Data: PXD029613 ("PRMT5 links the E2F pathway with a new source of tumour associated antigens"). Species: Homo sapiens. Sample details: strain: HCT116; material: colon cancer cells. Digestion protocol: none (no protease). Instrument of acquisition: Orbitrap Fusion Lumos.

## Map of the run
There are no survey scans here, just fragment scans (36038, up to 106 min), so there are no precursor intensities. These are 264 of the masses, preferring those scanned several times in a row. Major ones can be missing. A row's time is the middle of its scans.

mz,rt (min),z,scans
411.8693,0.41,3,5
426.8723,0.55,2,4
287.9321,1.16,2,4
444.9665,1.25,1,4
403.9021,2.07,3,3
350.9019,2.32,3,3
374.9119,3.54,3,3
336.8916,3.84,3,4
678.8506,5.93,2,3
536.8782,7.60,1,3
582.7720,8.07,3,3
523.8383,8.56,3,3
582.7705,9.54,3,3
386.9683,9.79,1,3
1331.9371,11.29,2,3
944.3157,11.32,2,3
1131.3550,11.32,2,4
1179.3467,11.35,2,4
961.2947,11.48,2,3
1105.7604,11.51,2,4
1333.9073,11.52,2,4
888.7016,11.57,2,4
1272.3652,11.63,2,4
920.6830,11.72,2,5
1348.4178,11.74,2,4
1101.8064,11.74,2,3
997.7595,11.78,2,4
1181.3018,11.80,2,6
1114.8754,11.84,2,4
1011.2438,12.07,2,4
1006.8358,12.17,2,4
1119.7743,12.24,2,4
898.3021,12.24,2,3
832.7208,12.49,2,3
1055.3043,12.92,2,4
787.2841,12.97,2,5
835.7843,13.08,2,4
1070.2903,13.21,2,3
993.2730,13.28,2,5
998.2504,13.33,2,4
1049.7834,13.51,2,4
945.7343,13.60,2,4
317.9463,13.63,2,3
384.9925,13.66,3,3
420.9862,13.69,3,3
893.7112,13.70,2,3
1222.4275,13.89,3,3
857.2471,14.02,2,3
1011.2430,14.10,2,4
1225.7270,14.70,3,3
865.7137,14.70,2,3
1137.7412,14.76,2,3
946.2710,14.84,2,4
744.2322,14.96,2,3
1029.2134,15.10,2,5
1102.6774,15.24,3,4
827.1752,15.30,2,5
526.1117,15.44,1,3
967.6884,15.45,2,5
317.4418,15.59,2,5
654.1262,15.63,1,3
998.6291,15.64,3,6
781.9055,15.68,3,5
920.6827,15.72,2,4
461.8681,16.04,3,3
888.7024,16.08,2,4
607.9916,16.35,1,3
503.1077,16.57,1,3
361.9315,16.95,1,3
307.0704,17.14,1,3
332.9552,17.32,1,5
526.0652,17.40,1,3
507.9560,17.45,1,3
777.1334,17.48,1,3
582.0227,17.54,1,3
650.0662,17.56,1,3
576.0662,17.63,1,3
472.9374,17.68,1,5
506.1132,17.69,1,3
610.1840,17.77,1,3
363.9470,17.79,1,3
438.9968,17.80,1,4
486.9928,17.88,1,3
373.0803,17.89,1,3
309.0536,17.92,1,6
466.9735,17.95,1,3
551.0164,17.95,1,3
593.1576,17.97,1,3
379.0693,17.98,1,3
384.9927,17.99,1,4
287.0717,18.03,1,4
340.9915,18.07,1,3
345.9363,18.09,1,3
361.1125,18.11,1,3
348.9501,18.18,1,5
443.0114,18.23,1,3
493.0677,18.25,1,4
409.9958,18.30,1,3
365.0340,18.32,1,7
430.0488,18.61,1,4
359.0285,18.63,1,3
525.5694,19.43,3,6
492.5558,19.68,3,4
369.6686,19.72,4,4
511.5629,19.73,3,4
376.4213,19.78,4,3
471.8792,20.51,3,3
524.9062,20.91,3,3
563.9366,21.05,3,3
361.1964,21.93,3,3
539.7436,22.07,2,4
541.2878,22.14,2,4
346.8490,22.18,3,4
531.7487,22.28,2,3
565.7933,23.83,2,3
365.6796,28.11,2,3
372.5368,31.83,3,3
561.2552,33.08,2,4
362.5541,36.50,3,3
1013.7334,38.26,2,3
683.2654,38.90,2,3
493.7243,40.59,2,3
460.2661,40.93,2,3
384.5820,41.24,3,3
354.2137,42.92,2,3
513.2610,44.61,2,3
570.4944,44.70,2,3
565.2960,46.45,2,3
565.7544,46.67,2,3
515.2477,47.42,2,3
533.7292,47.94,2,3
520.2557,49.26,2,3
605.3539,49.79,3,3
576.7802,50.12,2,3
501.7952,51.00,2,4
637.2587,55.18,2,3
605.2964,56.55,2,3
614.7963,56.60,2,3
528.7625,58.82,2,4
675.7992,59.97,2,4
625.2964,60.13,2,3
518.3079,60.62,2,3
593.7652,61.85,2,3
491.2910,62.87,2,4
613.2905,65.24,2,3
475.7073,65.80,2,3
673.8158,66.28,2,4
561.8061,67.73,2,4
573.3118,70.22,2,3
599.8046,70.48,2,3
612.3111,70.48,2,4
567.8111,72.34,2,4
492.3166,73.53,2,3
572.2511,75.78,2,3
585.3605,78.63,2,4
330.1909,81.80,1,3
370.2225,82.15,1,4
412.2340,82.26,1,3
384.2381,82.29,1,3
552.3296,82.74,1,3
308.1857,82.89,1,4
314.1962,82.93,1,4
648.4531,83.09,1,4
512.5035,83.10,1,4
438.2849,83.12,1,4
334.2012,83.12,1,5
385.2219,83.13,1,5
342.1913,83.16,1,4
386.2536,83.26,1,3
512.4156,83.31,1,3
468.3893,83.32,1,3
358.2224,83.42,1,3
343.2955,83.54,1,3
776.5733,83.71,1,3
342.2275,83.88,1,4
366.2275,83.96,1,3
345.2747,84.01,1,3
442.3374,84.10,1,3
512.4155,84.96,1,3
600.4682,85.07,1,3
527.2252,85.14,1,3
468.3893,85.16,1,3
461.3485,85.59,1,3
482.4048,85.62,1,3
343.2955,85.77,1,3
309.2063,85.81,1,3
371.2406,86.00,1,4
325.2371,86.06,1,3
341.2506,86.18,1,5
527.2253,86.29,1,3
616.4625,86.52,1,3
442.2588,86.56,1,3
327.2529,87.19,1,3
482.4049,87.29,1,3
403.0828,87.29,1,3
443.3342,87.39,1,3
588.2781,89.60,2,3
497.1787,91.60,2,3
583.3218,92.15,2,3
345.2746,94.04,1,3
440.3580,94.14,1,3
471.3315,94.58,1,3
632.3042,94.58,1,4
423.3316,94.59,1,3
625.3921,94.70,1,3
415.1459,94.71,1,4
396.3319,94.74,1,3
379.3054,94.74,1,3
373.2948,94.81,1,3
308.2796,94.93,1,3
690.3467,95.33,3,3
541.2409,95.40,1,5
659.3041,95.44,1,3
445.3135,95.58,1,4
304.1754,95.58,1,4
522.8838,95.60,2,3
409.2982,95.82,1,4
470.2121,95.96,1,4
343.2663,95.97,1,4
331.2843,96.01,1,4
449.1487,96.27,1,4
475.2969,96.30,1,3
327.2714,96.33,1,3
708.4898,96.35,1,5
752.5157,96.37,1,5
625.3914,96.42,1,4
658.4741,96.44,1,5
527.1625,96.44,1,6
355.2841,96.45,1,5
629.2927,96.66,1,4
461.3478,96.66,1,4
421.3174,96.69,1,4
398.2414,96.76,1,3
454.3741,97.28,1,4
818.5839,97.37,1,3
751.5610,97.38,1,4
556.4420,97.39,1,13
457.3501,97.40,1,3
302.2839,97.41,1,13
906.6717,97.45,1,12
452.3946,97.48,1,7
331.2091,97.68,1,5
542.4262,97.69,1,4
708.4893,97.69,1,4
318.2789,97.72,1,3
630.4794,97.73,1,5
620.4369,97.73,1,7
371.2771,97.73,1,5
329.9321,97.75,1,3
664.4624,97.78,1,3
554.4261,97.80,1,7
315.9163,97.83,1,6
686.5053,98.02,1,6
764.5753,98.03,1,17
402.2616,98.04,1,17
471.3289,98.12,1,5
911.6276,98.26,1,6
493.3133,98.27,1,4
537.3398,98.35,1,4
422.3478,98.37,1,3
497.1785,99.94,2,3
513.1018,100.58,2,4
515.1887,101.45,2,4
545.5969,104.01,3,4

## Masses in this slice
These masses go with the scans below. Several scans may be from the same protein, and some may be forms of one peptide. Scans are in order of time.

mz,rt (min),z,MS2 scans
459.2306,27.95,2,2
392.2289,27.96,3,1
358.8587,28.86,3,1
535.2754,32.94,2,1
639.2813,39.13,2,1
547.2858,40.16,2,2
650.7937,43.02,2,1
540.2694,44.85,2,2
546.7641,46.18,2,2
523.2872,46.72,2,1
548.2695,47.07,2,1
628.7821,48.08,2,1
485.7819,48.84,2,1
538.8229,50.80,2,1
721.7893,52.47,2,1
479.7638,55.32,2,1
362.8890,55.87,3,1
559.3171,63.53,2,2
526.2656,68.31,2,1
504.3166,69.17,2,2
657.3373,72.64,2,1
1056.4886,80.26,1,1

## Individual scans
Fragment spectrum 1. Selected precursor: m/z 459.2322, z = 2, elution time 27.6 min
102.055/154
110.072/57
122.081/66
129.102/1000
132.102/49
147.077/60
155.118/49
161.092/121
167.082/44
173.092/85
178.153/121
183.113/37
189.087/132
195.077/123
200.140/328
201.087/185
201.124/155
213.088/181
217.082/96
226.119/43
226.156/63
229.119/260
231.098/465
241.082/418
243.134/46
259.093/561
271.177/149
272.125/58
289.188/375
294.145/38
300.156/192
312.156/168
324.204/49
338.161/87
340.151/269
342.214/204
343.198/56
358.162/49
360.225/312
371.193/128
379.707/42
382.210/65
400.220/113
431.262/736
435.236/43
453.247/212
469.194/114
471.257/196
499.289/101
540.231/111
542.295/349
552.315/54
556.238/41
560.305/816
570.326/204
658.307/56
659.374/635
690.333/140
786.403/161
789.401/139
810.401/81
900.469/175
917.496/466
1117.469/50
Best match: EEVEAAKAA
Reliability: 99%
Could also be: none
Source protein: UBX domain-containing protein 4 (UBXN4, Q92575)
Ion assignments: a1 102.055, y2 161.092, internal EA-CO 173.092, internal AK 200.140, internal EA 201.087, internal EV-CO 201.124, internal EV 229.119, a2 231.098, b2-H2O 241.082, b2 259.093, y3-H2O 271.177, internal EAA 272.125, y3 289.188, internal VEA 300.156, b3-H2O 340.151, y4-H2O 342.214, y4-NH3 343.198, b3 358.162, y4 360.225, internal VEAA 371.193, internal EAAK 400.220, y5 431.262, b4-H2O 469.194, b5-H2O 540.231, y6-H2O 542.295, y6 560.305, y7 659.374, b8-H2O 810.401

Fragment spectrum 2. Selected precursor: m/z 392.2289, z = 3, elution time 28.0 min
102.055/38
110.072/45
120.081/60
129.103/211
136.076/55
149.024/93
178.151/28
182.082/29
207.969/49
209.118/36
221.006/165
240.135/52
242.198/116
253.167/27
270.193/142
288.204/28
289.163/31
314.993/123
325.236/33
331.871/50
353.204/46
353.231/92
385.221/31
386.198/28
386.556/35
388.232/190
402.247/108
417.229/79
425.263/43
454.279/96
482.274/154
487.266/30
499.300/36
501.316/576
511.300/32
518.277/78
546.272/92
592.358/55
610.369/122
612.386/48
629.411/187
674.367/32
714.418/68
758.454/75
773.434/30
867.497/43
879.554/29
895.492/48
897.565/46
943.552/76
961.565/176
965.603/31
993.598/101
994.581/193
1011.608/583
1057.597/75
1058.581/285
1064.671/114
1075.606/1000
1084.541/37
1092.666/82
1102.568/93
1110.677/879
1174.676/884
Best match: RIM(ox)EKIRNV
Reliability: 99%
Could also be: none
Source protein: Schlafen family member 5 (SLFN5, Q08AF3)
Ion assignments: E immonium 102.055, b3++ 209.118, a2 242.198, b2-NH3 253.167, b2 270.193, b3-CH4SO 353.231, b6-H2O++ 385.221, parent-NH3+++ 386.556, y3 388.232, b3 417.229, b4-CH4SO 482.274, y4 501.316, a4 518.277, b4 546.272, b5-CH4SO 610.369, y5-NH3 612.386, y5 629.411, b5 674.367, y6 758.454, b7-CH4SO 879.554, b7 943.552, b8-CH4SO 993.598, b8 1057.597, parent 1174.676

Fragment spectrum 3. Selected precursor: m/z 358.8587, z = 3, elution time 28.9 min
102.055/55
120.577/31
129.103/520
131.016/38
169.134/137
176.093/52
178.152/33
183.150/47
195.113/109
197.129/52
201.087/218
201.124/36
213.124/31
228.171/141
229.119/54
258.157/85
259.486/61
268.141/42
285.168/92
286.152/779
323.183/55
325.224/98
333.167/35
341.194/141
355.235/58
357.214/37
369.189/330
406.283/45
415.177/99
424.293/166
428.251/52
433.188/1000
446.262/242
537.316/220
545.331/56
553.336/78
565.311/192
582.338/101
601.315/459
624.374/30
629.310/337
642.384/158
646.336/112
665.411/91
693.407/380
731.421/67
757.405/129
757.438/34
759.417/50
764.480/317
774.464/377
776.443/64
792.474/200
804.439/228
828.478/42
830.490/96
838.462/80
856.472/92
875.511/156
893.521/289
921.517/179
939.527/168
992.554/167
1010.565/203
Best match: REM(ox)PVKVEA
Reliability: 99%
Could also be: none
Source protein: Importin-7 (IPO7, O95373)
Ion assignments: E immonium 102.055, y2-H2O 201.087, a2 258.157, b2-H2O 268.141, b2 286.152, internal PVK 325.224, internal KVE 357.214, b3-CH4SO 369.189, b3-H2O 415.177, internal PVKV 424.293, y4-H2O 428.251, b3 433.188, y4 446.262, y5 545.331, internal PVKVE 553.336, b5-CH4SO 565.311, a5 601.315, y6-H2O 624.374, b5 629.310, y6 642.384, b6-CH4SO 693.407, b6 757.405, b7-CH4SO 792.474, a7 828.478, b7-H2O 838.462, b7 856.472, b8-CH4SO 921.517

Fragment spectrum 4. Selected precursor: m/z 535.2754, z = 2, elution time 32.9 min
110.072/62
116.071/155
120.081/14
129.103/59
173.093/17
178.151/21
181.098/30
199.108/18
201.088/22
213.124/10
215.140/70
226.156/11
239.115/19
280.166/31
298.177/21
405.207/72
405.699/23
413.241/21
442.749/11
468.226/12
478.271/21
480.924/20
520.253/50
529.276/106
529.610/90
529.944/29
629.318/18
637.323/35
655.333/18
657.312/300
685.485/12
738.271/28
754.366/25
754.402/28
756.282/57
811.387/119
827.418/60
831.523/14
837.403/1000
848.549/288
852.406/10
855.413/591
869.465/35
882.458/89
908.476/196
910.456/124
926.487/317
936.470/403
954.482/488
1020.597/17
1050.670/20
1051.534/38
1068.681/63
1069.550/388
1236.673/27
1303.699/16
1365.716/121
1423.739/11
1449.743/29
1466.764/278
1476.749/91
Best match: AEYRHPTVP
Reliability: 99%
Could also be: none
Source protein: Abnormal spindle-like microcephaly-associated protein (ASPM, Q8IZT6)
Ion assignments: H immonium 110.072, y1 116.071, a2 173.093, internal PT-H2O 181.098, internal PT 199.108, b2 201.088, y2 215.140, y3-H2O 298.177, y4 413.241, b4 520.253, a5 629.318, b5 657.312, b6 754.366, a7 827.418, b7-H2O 837.403, b7 855.413, y7 869.465, a8 926.487, b8-H2O 936.470, b8 954.482, parent 1069.550

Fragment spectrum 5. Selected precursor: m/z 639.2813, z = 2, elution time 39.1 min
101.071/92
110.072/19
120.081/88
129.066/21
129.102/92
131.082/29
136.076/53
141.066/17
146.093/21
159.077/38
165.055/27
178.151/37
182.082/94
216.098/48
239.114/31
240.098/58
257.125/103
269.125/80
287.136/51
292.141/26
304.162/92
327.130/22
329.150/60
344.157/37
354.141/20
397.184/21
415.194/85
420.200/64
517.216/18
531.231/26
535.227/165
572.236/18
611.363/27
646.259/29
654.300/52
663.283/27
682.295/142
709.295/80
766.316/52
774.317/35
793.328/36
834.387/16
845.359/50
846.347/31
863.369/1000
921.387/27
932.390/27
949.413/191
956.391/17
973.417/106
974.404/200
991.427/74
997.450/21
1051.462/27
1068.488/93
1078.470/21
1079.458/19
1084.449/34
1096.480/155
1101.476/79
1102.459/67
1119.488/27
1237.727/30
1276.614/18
Best match: ASQQPGHQDFY
Reliability: 99%
Could also be: none
Source protein: E3 ubiquitin-protein ligase TRIM8 (TRIM8, Q9BZR9)
Ion assignments: Q immonium 101.071, H immonium 110.072, F immonium 120.081, a2 131.082, Y immonium 136.076, b2-H2O 141.066, b2 159.077, y1 182.082, internal SQ 216.098, internal QQ 257.125, b3-H2O 269.125, b3 287.136, internal PGH 292.141, y2 329.150, internal SQQ 344.157, b4-H2O 397.184, b4 415.194, internal QPGH 420.200, internal PGHQD 535.227, y4 572.236, internal PGHQDF 682.295, y5 709.295, y6 766.316, b8 834.387, y7-H2O 845.359, y7-NH3 846.347, y7 863.369, b9-NH3 932.390, b9 949.413, y8-H2O 973.417, y8-NH3 974.404, y8 991.427, a10 1068.488, b10-H2O 1078.470, b10-NH3 1079.458, b10 1096.480, y9-H2O 1101.476, y9-NH3 1102.459, y9 1119.488

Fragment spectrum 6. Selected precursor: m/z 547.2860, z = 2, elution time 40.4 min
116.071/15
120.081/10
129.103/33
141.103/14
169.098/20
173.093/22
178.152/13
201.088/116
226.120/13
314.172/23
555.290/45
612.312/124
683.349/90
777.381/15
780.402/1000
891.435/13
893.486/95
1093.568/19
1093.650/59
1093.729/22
Best match: AEIPAGPGREP
Reliability: 99%
Could also be: none
Source protein: Nuclear receptor-binding protein (NRBP1, Q9UHY1)
Ion assignments: y1 116.071, internal PA-CO 141.103, internal PA 169.098, a2 173.093, b2 201.088, internal PAG 226.120, b3 314.172, y5 555.290, y6 612.312, y7 683.349, y8 780.402, y9 893.486, parent 1093.568

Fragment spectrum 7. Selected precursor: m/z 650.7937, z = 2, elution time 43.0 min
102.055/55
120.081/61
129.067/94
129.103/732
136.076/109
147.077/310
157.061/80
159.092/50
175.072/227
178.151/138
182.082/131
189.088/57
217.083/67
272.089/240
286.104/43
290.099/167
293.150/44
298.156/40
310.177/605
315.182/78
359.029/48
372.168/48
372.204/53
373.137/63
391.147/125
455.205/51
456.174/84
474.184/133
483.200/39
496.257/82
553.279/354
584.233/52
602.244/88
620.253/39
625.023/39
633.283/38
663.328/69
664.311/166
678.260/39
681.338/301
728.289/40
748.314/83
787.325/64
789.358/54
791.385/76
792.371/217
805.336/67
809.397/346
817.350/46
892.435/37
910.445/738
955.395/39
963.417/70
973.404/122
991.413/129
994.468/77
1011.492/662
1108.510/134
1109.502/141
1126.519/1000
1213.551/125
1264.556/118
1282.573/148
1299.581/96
Best match: SSDTTQQGWKY
Reliability: 99%
Could also be: none
Source protein: RNA-binding protein with multiple splicing 2 (RBPMS2, Q6ZRY4)
Ion assignments: Y immonium 136.076, a2 147.077, b2-H2O 157.061, W immonium 159.092, b2 175.072, y1 182.082, internal DT-CO 189.088, internal DT 217.083, b3-H2O 272.089, b3 290.099, y2-NH3 293.150, y2 310.177, internal WK 315.182, internal QGW 372.168, internal GWK 372.204, b4-H2O 373.137, b4 391.147, b5-H2O 474.184, y3 496.257, y4 553.279, b6-H2O 602.244, b6 620.253, y5-NH3 664.311, y5 681.338, b7 748.314, b8-H2O 787.325, y6-NH3 792.371, b8 805.336, y6 809.397, y7-H2O 892.435, y7 910.445, a9 963.417, b9-H2O 973.404, b9 991.413, y8-NH3 994.468, y8 1011.492, y9-H2O 1108.510, y9-NH3 1109.502, y9 1126.519, y10 1213.551

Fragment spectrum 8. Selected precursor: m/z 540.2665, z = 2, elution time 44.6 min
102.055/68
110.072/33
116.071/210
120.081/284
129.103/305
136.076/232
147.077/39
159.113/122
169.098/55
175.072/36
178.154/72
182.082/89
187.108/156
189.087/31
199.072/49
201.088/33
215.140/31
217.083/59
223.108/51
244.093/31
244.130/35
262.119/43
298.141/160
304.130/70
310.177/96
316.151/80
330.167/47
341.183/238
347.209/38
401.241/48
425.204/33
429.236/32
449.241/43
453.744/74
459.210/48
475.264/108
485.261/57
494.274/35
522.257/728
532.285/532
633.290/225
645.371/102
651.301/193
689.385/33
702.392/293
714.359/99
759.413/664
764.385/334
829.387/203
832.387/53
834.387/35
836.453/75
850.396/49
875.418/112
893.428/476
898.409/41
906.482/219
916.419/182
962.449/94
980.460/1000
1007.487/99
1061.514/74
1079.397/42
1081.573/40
Best match: VSELEPDKY
Reliability: 99%
Could also be: none
Source protein: Filamin-B (FLNB, O75369)
Ion assignments: E immonium 102.055, Y immonium 136.076, a2 159.113, b2-H2O 169.098, y1 182.082, b2 187.108, internal SE-CO 189.087, internal SE-H2O 199.072, internal SE 217.083, internal DK 244.130, b3-H2O 298.141, y2 310.177, b3 316.151, internal SEL 330.167, internal PDK 341.183, a4 401.241, y3 425.204, b4 429.236, internal SELE 459.210, y4 522.257, y5-H2O 633.290, y5 651.301, y6 764.385, y7-H2O 875.418, y7 893.428, y8-H2O 962.449, y8 980.460

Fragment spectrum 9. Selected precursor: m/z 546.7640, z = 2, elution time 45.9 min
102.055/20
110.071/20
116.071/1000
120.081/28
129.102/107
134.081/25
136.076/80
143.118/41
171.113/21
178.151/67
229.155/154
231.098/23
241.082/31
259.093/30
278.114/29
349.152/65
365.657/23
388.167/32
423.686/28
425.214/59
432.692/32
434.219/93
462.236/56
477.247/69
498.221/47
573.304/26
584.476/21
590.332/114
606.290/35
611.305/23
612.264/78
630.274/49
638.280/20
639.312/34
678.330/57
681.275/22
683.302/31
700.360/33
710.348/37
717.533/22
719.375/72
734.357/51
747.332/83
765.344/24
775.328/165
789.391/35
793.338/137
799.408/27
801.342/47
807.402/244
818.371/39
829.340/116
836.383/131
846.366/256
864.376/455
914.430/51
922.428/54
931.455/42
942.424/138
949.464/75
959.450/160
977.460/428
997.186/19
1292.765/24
Best match: EEEKNYALP
Reliability: 99%
Could also be: none
Source protein: Regulatory-associated protein of mTOR (RPTOR, Q8N122)
Ion assignments: a1 102.055, y1 116.071, Y immonium 136.076, y2 229.155, a2 231.098, b2-H2O 241.082, b2 259.093, internal NY 278.114, internal NYA 349.152, b6-H2O++ 388.167, b7-H2O++ 423.686, b7++ 432.692, internal NYAL 462.236, internal KNYA 477.247, b4-H2O 498.221, b5-H2O 612.264, b5 630.274, a6 765.344, b6-H2O 775.328, b6 793.338, a7 836.383, b7-H2O 846.366, b7 864.376, a8 949.464, b8-H2O 959.450, b8 977.460

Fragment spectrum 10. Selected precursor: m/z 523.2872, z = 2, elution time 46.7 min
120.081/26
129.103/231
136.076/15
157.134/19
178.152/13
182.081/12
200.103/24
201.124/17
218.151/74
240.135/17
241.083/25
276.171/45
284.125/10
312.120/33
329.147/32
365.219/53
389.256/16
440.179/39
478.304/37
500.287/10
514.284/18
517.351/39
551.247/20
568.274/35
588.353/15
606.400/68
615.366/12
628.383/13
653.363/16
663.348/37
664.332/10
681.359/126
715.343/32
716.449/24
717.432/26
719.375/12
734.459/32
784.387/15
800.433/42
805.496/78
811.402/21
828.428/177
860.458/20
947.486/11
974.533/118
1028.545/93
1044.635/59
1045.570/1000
Best match: (pyro)-QEAQKIFKA
Reliability: 99%
Could also be: none
Source protein: AP-2 complex subunit alpha-1 (AP2A1, O95782)
Ion assignments: F immonium 120.081, y2-NH3 201.124, y2 218.151, b2 241.083, a3 284.125, b3 312.120, internal EAQ 329.147, y3 365.219, internal KIF 389.256, b4 440.179, y4 478.304, parent-H2O++ 514.284, internal KIFK 517.351, b5-NH3 551.247, b5 568.274, y5 606.400, a6 653.363, b6-H2O 663.348, b6-NH3 664.332, b6 681.359, y6-NH3 717.432, y6 734.459, a7 800.433, y7 805.496, b7-NH3 811.402, b7 828.428, parent 1045.570

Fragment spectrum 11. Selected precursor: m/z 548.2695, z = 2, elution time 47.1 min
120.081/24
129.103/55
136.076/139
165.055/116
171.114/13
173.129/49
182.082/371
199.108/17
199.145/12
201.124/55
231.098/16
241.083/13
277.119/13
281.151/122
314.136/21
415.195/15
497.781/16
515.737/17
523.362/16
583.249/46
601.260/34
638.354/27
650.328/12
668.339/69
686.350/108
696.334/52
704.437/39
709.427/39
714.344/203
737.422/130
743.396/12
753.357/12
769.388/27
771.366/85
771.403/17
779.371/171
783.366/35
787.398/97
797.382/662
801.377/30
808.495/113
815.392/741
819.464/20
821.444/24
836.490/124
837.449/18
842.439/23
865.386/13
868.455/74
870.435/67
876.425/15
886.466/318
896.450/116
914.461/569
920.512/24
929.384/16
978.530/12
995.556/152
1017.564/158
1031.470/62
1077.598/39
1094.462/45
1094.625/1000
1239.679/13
Best match: EEREGITVY
Reliability: 99%
Could also be: none
Source protein: Heme-binding protein 1 (HEBP1, Q9NRV9)
Ion assignments: Y immonium 136.076, internal GI 171.114, internal TV-CO 173.129, y1 182.082, internal TV 201.124, a2 231.098, b2-H2O 241.083, y2 281.151, b3 415.195, b5-H2O 583.249, b5 601.260, a6 686.350, b6-H2O 696.334, b6 714.344, a7 787.398, b7-H2O 797.382, b7 815.392, y7 837.449, a8 886.466, b8-H2O 896.450, b8 914.461

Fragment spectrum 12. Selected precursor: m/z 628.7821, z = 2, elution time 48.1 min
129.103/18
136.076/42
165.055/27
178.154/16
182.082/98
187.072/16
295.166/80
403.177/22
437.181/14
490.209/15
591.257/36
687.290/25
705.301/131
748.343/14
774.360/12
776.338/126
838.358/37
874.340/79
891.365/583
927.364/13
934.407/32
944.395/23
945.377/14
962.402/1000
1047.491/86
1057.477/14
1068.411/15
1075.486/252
Best match: RMDSTNADALY
Reliability: 99%
Could also be: none
Source protein: DnaJ homolog subfamily C member 7 (DNAJC7, Q99615)
Ion assignments: Y immonium 136.076, y1 182.082, internal AD 187.072, y2 295.166, b3 403.177, b8-H2O++ 437.181, b4 490.209, b5 591.257, b6-H2O 687.290, b6 705.301, a7 748.343, b7 776.338, b8-NH3 874.340, b8 891.365, a9 934.407, b9-H2O 944.395, b9-NH3 945.377, b9 962.402, a10 1047.491, b10-H2O 1057.477, b10 1075.486

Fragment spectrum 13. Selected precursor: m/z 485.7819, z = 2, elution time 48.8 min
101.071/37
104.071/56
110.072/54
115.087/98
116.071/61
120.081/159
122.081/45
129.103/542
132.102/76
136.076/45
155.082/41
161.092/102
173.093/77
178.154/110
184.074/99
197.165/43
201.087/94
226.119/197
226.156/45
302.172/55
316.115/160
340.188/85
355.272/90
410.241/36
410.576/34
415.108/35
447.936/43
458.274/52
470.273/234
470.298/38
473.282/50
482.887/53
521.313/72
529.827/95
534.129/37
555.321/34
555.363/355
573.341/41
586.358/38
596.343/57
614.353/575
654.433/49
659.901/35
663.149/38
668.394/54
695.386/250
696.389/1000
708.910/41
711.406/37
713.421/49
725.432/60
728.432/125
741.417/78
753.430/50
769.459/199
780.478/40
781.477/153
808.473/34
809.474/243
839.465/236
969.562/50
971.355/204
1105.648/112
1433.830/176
Best match: KIIDSGPQL
Reliability: 99%
Could also be: none
Source protein: Protein FAM91A1 (FAM91A1, Q658Y4)
Ion assignments: Q immonium 101.071, y1 132.102, y3-NH3 340.188, b3 355.272, b4 470.298, a6 586.358, b6-H2O 596.343, b6 614.353, b7 711.406, b8 839.465

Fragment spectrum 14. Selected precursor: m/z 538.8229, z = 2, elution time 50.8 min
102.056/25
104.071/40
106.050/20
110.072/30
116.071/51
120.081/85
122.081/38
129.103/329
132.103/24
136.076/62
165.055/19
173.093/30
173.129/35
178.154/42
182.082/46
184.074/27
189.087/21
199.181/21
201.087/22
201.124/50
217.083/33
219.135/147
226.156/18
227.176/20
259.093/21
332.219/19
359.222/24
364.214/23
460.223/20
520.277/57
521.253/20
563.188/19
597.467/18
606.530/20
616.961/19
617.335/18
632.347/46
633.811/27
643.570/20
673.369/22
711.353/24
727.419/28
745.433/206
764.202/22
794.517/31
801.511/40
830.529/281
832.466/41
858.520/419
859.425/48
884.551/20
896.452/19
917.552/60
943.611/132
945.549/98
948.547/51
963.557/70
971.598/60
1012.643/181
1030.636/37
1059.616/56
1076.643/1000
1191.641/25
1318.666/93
Best match: KM(ox)LDKIISI
Reliability: 99%
Could also be: none
Source protein: Transmembrane protein 245 (TMEM245, Q9H330)
Ion assignments: y1 132.103, y2-H2O 201.124, y2 219.135, y3 332.219, b6-H2O++ 364.214, b5 632.347, b6-H2O 727.419, b6 745.433, b7-CH4SO 794.517, y7 801.511, b7 858.520, y8-CH4SO 884.551, a8 917.552, b8 945.549, y8 948.547, parent 1076.643

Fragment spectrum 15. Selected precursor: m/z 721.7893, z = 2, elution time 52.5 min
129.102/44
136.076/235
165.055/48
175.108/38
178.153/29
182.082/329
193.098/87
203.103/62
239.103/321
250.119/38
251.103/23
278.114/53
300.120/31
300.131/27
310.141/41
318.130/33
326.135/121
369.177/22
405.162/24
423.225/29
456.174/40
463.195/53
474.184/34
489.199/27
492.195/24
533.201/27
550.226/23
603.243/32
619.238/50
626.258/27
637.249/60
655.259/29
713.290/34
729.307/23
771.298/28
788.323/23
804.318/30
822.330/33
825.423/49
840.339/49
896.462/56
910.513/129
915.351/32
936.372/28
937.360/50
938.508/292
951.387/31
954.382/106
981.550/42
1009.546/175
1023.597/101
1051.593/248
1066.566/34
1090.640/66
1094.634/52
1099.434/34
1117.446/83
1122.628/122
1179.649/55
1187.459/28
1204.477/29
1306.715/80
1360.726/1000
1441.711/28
Best match: TTDSSYGQNYSGY
Reliability: 99%
Could also be: none
Source protein: TATA-binding protein-associated factor 2N (TAF15, Q92804)
Ion assignments: Y immonium 136.076, a2 175.108, y1 182.082, b2 203.103, y2 239.103, b3-H2O 300.120, internal GQN 300.131, b3 318.130, y3 326.135, b4 405.162, internal YGQN 463.195, b5-H2O 474.184, y4 489.199, b5 492.195, y5 603.243, b6-H2O 637.249, b6 655.259, y6-H2O 713.290, y7-NH3 771.298, y7 788.323, b8-H2O 822.330, b8 840.339, b9-H2O 936.372, b9-NH3 937.360, y8 951.387, b9 954.382, b10-H2O 1099.434, b10 1117.446, b11-NH3 1187.459, b11 1204.477

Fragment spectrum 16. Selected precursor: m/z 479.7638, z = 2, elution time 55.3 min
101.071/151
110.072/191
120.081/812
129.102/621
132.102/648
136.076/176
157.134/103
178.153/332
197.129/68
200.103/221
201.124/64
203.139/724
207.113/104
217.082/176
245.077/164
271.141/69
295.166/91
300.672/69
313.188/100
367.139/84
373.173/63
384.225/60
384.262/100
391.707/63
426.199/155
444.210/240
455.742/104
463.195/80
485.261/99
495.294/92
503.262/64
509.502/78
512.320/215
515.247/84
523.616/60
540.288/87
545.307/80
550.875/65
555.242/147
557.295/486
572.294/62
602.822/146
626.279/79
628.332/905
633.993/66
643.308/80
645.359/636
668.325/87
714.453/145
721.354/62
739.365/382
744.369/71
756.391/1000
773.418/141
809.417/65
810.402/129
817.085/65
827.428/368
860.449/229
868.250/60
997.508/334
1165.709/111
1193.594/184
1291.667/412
Best match: DEKALAQAL
Reliability: 99%
Could also be: none
Source protein: C-terminal-binding protein 2 (CTBP2, P56545) (or a close relative)
Ion assignments: Q immonium 101.071, y1 132.102, internal AQ 200.103, y2 203.139, a2 217.082, b2 245.077, internal AQA 271.141, y3-H2O 313.188, b3 373.173, y4-H2O 384.225, internal KALA 384.262, b4-H2O 426.199, b4 444.210, b5 557.295, b6 628.332, y7 714.453, b7-NH3 739.365, b7 756.391, b8-H2O 809.417, b8-NH3 810.402, b8 827.428

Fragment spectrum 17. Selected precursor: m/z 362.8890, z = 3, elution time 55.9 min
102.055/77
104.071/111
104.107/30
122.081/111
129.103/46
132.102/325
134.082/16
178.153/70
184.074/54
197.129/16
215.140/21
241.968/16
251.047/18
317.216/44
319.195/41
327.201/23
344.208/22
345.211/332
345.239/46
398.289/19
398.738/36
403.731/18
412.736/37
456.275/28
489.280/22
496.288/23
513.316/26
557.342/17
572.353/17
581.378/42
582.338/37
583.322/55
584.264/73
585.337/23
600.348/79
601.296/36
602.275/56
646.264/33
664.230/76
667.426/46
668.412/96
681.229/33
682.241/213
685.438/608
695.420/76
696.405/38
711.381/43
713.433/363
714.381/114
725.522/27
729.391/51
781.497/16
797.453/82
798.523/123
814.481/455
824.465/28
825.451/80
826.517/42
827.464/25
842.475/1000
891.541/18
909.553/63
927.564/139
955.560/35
Best match: KLRDSLELL
Reliability: 99%
Could also be: none
Source protein: Probable ATP-dependent RNA helicase DDX56 (DDX56, Q9NY93)
Ion assignments: E immonium 102.055, y1 132.102, b3 398.289, b7-H2O++ 412.736, b4-NH3 496.288, b4 513.316, a5 572.353, b5-H2O 582.338, b5-NH3 583.322, b5 600.348, a6 685.438, b6-H2O 695.420, b6-NH3 696.405, b6 713.433, a7 814.481, b7-H2O 824.465, b7-NH3 825.451, y7-H2O 827.464, b7 842.475, a8 927.564, b8 955.560

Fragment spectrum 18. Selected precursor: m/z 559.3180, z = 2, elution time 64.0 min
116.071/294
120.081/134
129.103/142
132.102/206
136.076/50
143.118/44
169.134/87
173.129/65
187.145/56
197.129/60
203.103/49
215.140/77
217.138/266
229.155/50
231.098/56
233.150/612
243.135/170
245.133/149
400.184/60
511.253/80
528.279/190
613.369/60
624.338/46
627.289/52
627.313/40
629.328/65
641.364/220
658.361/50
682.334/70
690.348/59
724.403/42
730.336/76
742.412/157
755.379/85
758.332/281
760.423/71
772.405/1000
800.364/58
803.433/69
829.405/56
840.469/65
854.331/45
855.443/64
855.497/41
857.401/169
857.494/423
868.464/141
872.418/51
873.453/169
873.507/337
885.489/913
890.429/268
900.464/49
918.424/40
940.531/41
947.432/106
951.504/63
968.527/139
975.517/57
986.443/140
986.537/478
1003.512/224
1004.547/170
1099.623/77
Best match: IMLKGDNITL
Reliability: 99%
Could also be: none
Source protein: Small nuclear ribonucleoprotein E (SNRPE, P62304)
Ion assignments: y1 132.102, y2-H2O 215.140, a2 217.138, y2 233.150, b2 245.133, internal GDNI 400.184, b6 658.361, y7-H2O 742.412, b7-NH3 755.379, y7 760.423, b7 772.405, y8-H2O 855.497, a8 857.494, b8-NH3 868.464, y8 873.507, b8 885.489, b9-H2O 968.527, b9 986.537, y9 1004.547

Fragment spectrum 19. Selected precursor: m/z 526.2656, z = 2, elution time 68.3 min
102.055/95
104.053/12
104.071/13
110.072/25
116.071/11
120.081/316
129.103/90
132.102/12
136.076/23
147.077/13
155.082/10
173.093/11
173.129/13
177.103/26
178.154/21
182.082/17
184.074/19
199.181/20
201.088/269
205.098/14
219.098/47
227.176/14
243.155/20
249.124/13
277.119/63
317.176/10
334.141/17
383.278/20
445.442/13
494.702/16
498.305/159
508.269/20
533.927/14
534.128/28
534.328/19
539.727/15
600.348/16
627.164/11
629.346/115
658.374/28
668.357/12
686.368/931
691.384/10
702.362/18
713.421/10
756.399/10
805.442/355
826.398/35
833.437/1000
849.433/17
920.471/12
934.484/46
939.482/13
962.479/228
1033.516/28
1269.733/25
Best match: RLLDMGFEA
Reliability: 99%
Could also be: none
Source protein: ATP-dependent RNA helicase DDX55 (DDX55, Q8NHQ9)
Ion assignments: E immonium 102.055, M immonium 104.053, F immonium 120.081, internal GF-CO 177.103, internal LL-CO 199.181, y2-H2O 201.088, internal GF 205.098, y2 219.098, internal LL 227.176, internal FE-CO 249.124, internal FE 277.119, internal GFE 334.141, b3 383.278, b4 498.305, b5 629.346, a6 658.374, b6-H2O 668.357, b6 686.368, a7 805.442, b7 833.437, a8 934.484, b8 962.479

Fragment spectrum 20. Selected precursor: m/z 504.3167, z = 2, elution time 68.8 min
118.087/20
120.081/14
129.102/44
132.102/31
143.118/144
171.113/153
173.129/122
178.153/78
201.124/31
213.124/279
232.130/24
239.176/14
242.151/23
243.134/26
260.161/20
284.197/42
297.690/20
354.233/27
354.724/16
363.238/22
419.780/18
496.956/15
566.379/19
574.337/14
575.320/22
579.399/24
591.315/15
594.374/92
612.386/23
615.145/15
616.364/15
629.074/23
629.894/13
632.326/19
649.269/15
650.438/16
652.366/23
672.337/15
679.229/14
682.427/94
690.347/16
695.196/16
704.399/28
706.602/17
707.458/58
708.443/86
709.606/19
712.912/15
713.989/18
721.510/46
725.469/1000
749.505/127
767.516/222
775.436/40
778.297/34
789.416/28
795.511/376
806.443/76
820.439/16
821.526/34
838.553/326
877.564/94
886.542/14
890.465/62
Best match: unknown

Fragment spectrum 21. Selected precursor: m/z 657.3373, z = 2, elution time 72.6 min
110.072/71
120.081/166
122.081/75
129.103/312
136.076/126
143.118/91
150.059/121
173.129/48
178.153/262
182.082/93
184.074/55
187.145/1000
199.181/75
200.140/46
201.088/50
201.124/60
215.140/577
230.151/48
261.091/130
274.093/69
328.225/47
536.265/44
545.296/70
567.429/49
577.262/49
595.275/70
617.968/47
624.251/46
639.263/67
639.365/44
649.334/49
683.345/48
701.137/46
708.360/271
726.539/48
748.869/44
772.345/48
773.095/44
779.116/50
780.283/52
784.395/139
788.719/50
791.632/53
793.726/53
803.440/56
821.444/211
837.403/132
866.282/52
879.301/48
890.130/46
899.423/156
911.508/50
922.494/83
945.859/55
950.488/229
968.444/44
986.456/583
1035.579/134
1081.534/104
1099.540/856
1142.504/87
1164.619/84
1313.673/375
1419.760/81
Best match: TLLSDTKYLEM
Reliability: 99%
Could also be: none
Source protein: Importin-7 (IPO7, O95373)
Ion assignments: Y immonium 136.076, y1 150.059, internal LS-CO 173.129, a2 187.145, internal LS 201.124, b2 215.140, internal TK 230.151, y2-H2O 261.091, b3 328.225, y5 683.345, y6 784.395, y7 899.423, b8 922.494, y8-H2O 968.444, y8 986.456, b9 1035.579, y9-H2O 1081.534, y9 1099.540, b10 1164.619, parent 1313.673

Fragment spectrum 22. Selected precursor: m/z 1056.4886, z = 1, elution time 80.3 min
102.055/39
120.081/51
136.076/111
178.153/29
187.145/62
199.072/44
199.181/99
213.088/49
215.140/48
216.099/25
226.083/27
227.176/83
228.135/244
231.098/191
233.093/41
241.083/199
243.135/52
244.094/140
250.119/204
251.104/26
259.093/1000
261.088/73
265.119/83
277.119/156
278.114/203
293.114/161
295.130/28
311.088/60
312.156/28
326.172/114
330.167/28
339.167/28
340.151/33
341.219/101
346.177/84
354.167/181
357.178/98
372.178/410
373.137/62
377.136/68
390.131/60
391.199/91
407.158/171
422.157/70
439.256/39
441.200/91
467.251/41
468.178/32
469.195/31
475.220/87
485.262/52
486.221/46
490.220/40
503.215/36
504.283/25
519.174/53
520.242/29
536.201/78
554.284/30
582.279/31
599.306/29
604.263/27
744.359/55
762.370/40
Best match: EEIINYEF
Reliability: 90%
Could also be: none
Source protein: Signal peptide peptidase (HM13, Q8TCT9)
Ion assignments: a1 102.055, F immonium 120.081, Y immonium 136.076, a2 231.098, b2 259.093, y2-H2O 277.119, y2 295.130, internal IIN 341.219, b3 372.178, internal INY 391.199, internal NYE 407.158, b4-H2O 467.251, b4 485.262, internal IINY 504.283, internal INYE 520.242, b5-NH3 582.279, b5 599.306, b6-H2O 744.359, b6 762.370

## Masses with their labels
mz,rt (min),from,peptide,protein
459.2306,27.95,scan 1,EEVEAAKAA,UBXN4
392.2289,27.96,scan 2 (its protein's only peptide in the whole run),RIM(ox)EKIRNV,SLFN5 (rests on one peptide)
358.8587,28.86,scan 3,REM(ox)PVKVEA,IPO7
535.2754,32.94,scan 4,AEYRHPTVP,ASPM
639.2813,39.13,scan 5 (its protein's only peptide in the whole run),ASQQPGHQDFY,TRIM8 (rests on one peptide)
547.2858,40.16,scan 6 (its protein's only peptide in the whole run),AEIPAGPGREP,NRBP1 (rests on one peptide)
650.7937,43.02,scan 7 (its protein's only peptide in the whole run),SSDTTQQGWKY,RBPMS2 (rests on one peptide)
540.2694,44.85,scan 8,VSELEPDKY,FLNB
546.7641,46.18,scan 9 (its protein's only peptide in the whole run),EEEKNYALP,RPTOR (rests on one peptide)
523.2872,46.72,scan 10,(pyro)-QEAQKIFKA,AP2A1
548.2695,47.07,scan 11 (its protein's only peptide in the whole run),EEREGITVY,HEBP1 (rests on one peptide)
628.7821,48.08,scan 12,RMDSTNADALY,DNAJC7
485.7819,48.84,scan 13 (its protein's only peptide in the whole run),KIIDSGPQL,FAM91A1 (rests on one peptide)
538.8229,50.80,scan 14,KM(ox)LDKIISI,TMEM245
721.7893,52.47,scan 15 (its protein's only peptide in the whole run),TTDSSYGQNYSGY,TAF15 (rests on one peptide)
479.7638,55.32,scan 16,DEKALAQAL,CTBP2 (or a close relative)
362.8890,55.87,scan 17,KLRDSLELL,DDX56
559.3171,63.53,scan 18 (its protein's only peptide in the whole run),IMLKGDNITL,SNRPE (rests on one peptide)
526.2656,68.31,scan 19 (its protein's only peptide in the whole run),RLLDMGFEA,DDX55 (rests on one peptide)
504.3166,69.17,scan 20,unknown,-
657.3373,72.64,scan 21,TLLSDTKYLEM,IPO7
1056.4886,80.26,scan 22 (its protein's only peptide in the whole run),EEIINYEF,HM13 (rests on one peptide)

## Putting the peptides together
- Scans 3 and 21: 2 peptides of Importin-7 (IPO7, O95373). These scans cover residues 509-517 and 707-717 of its 1038 residues.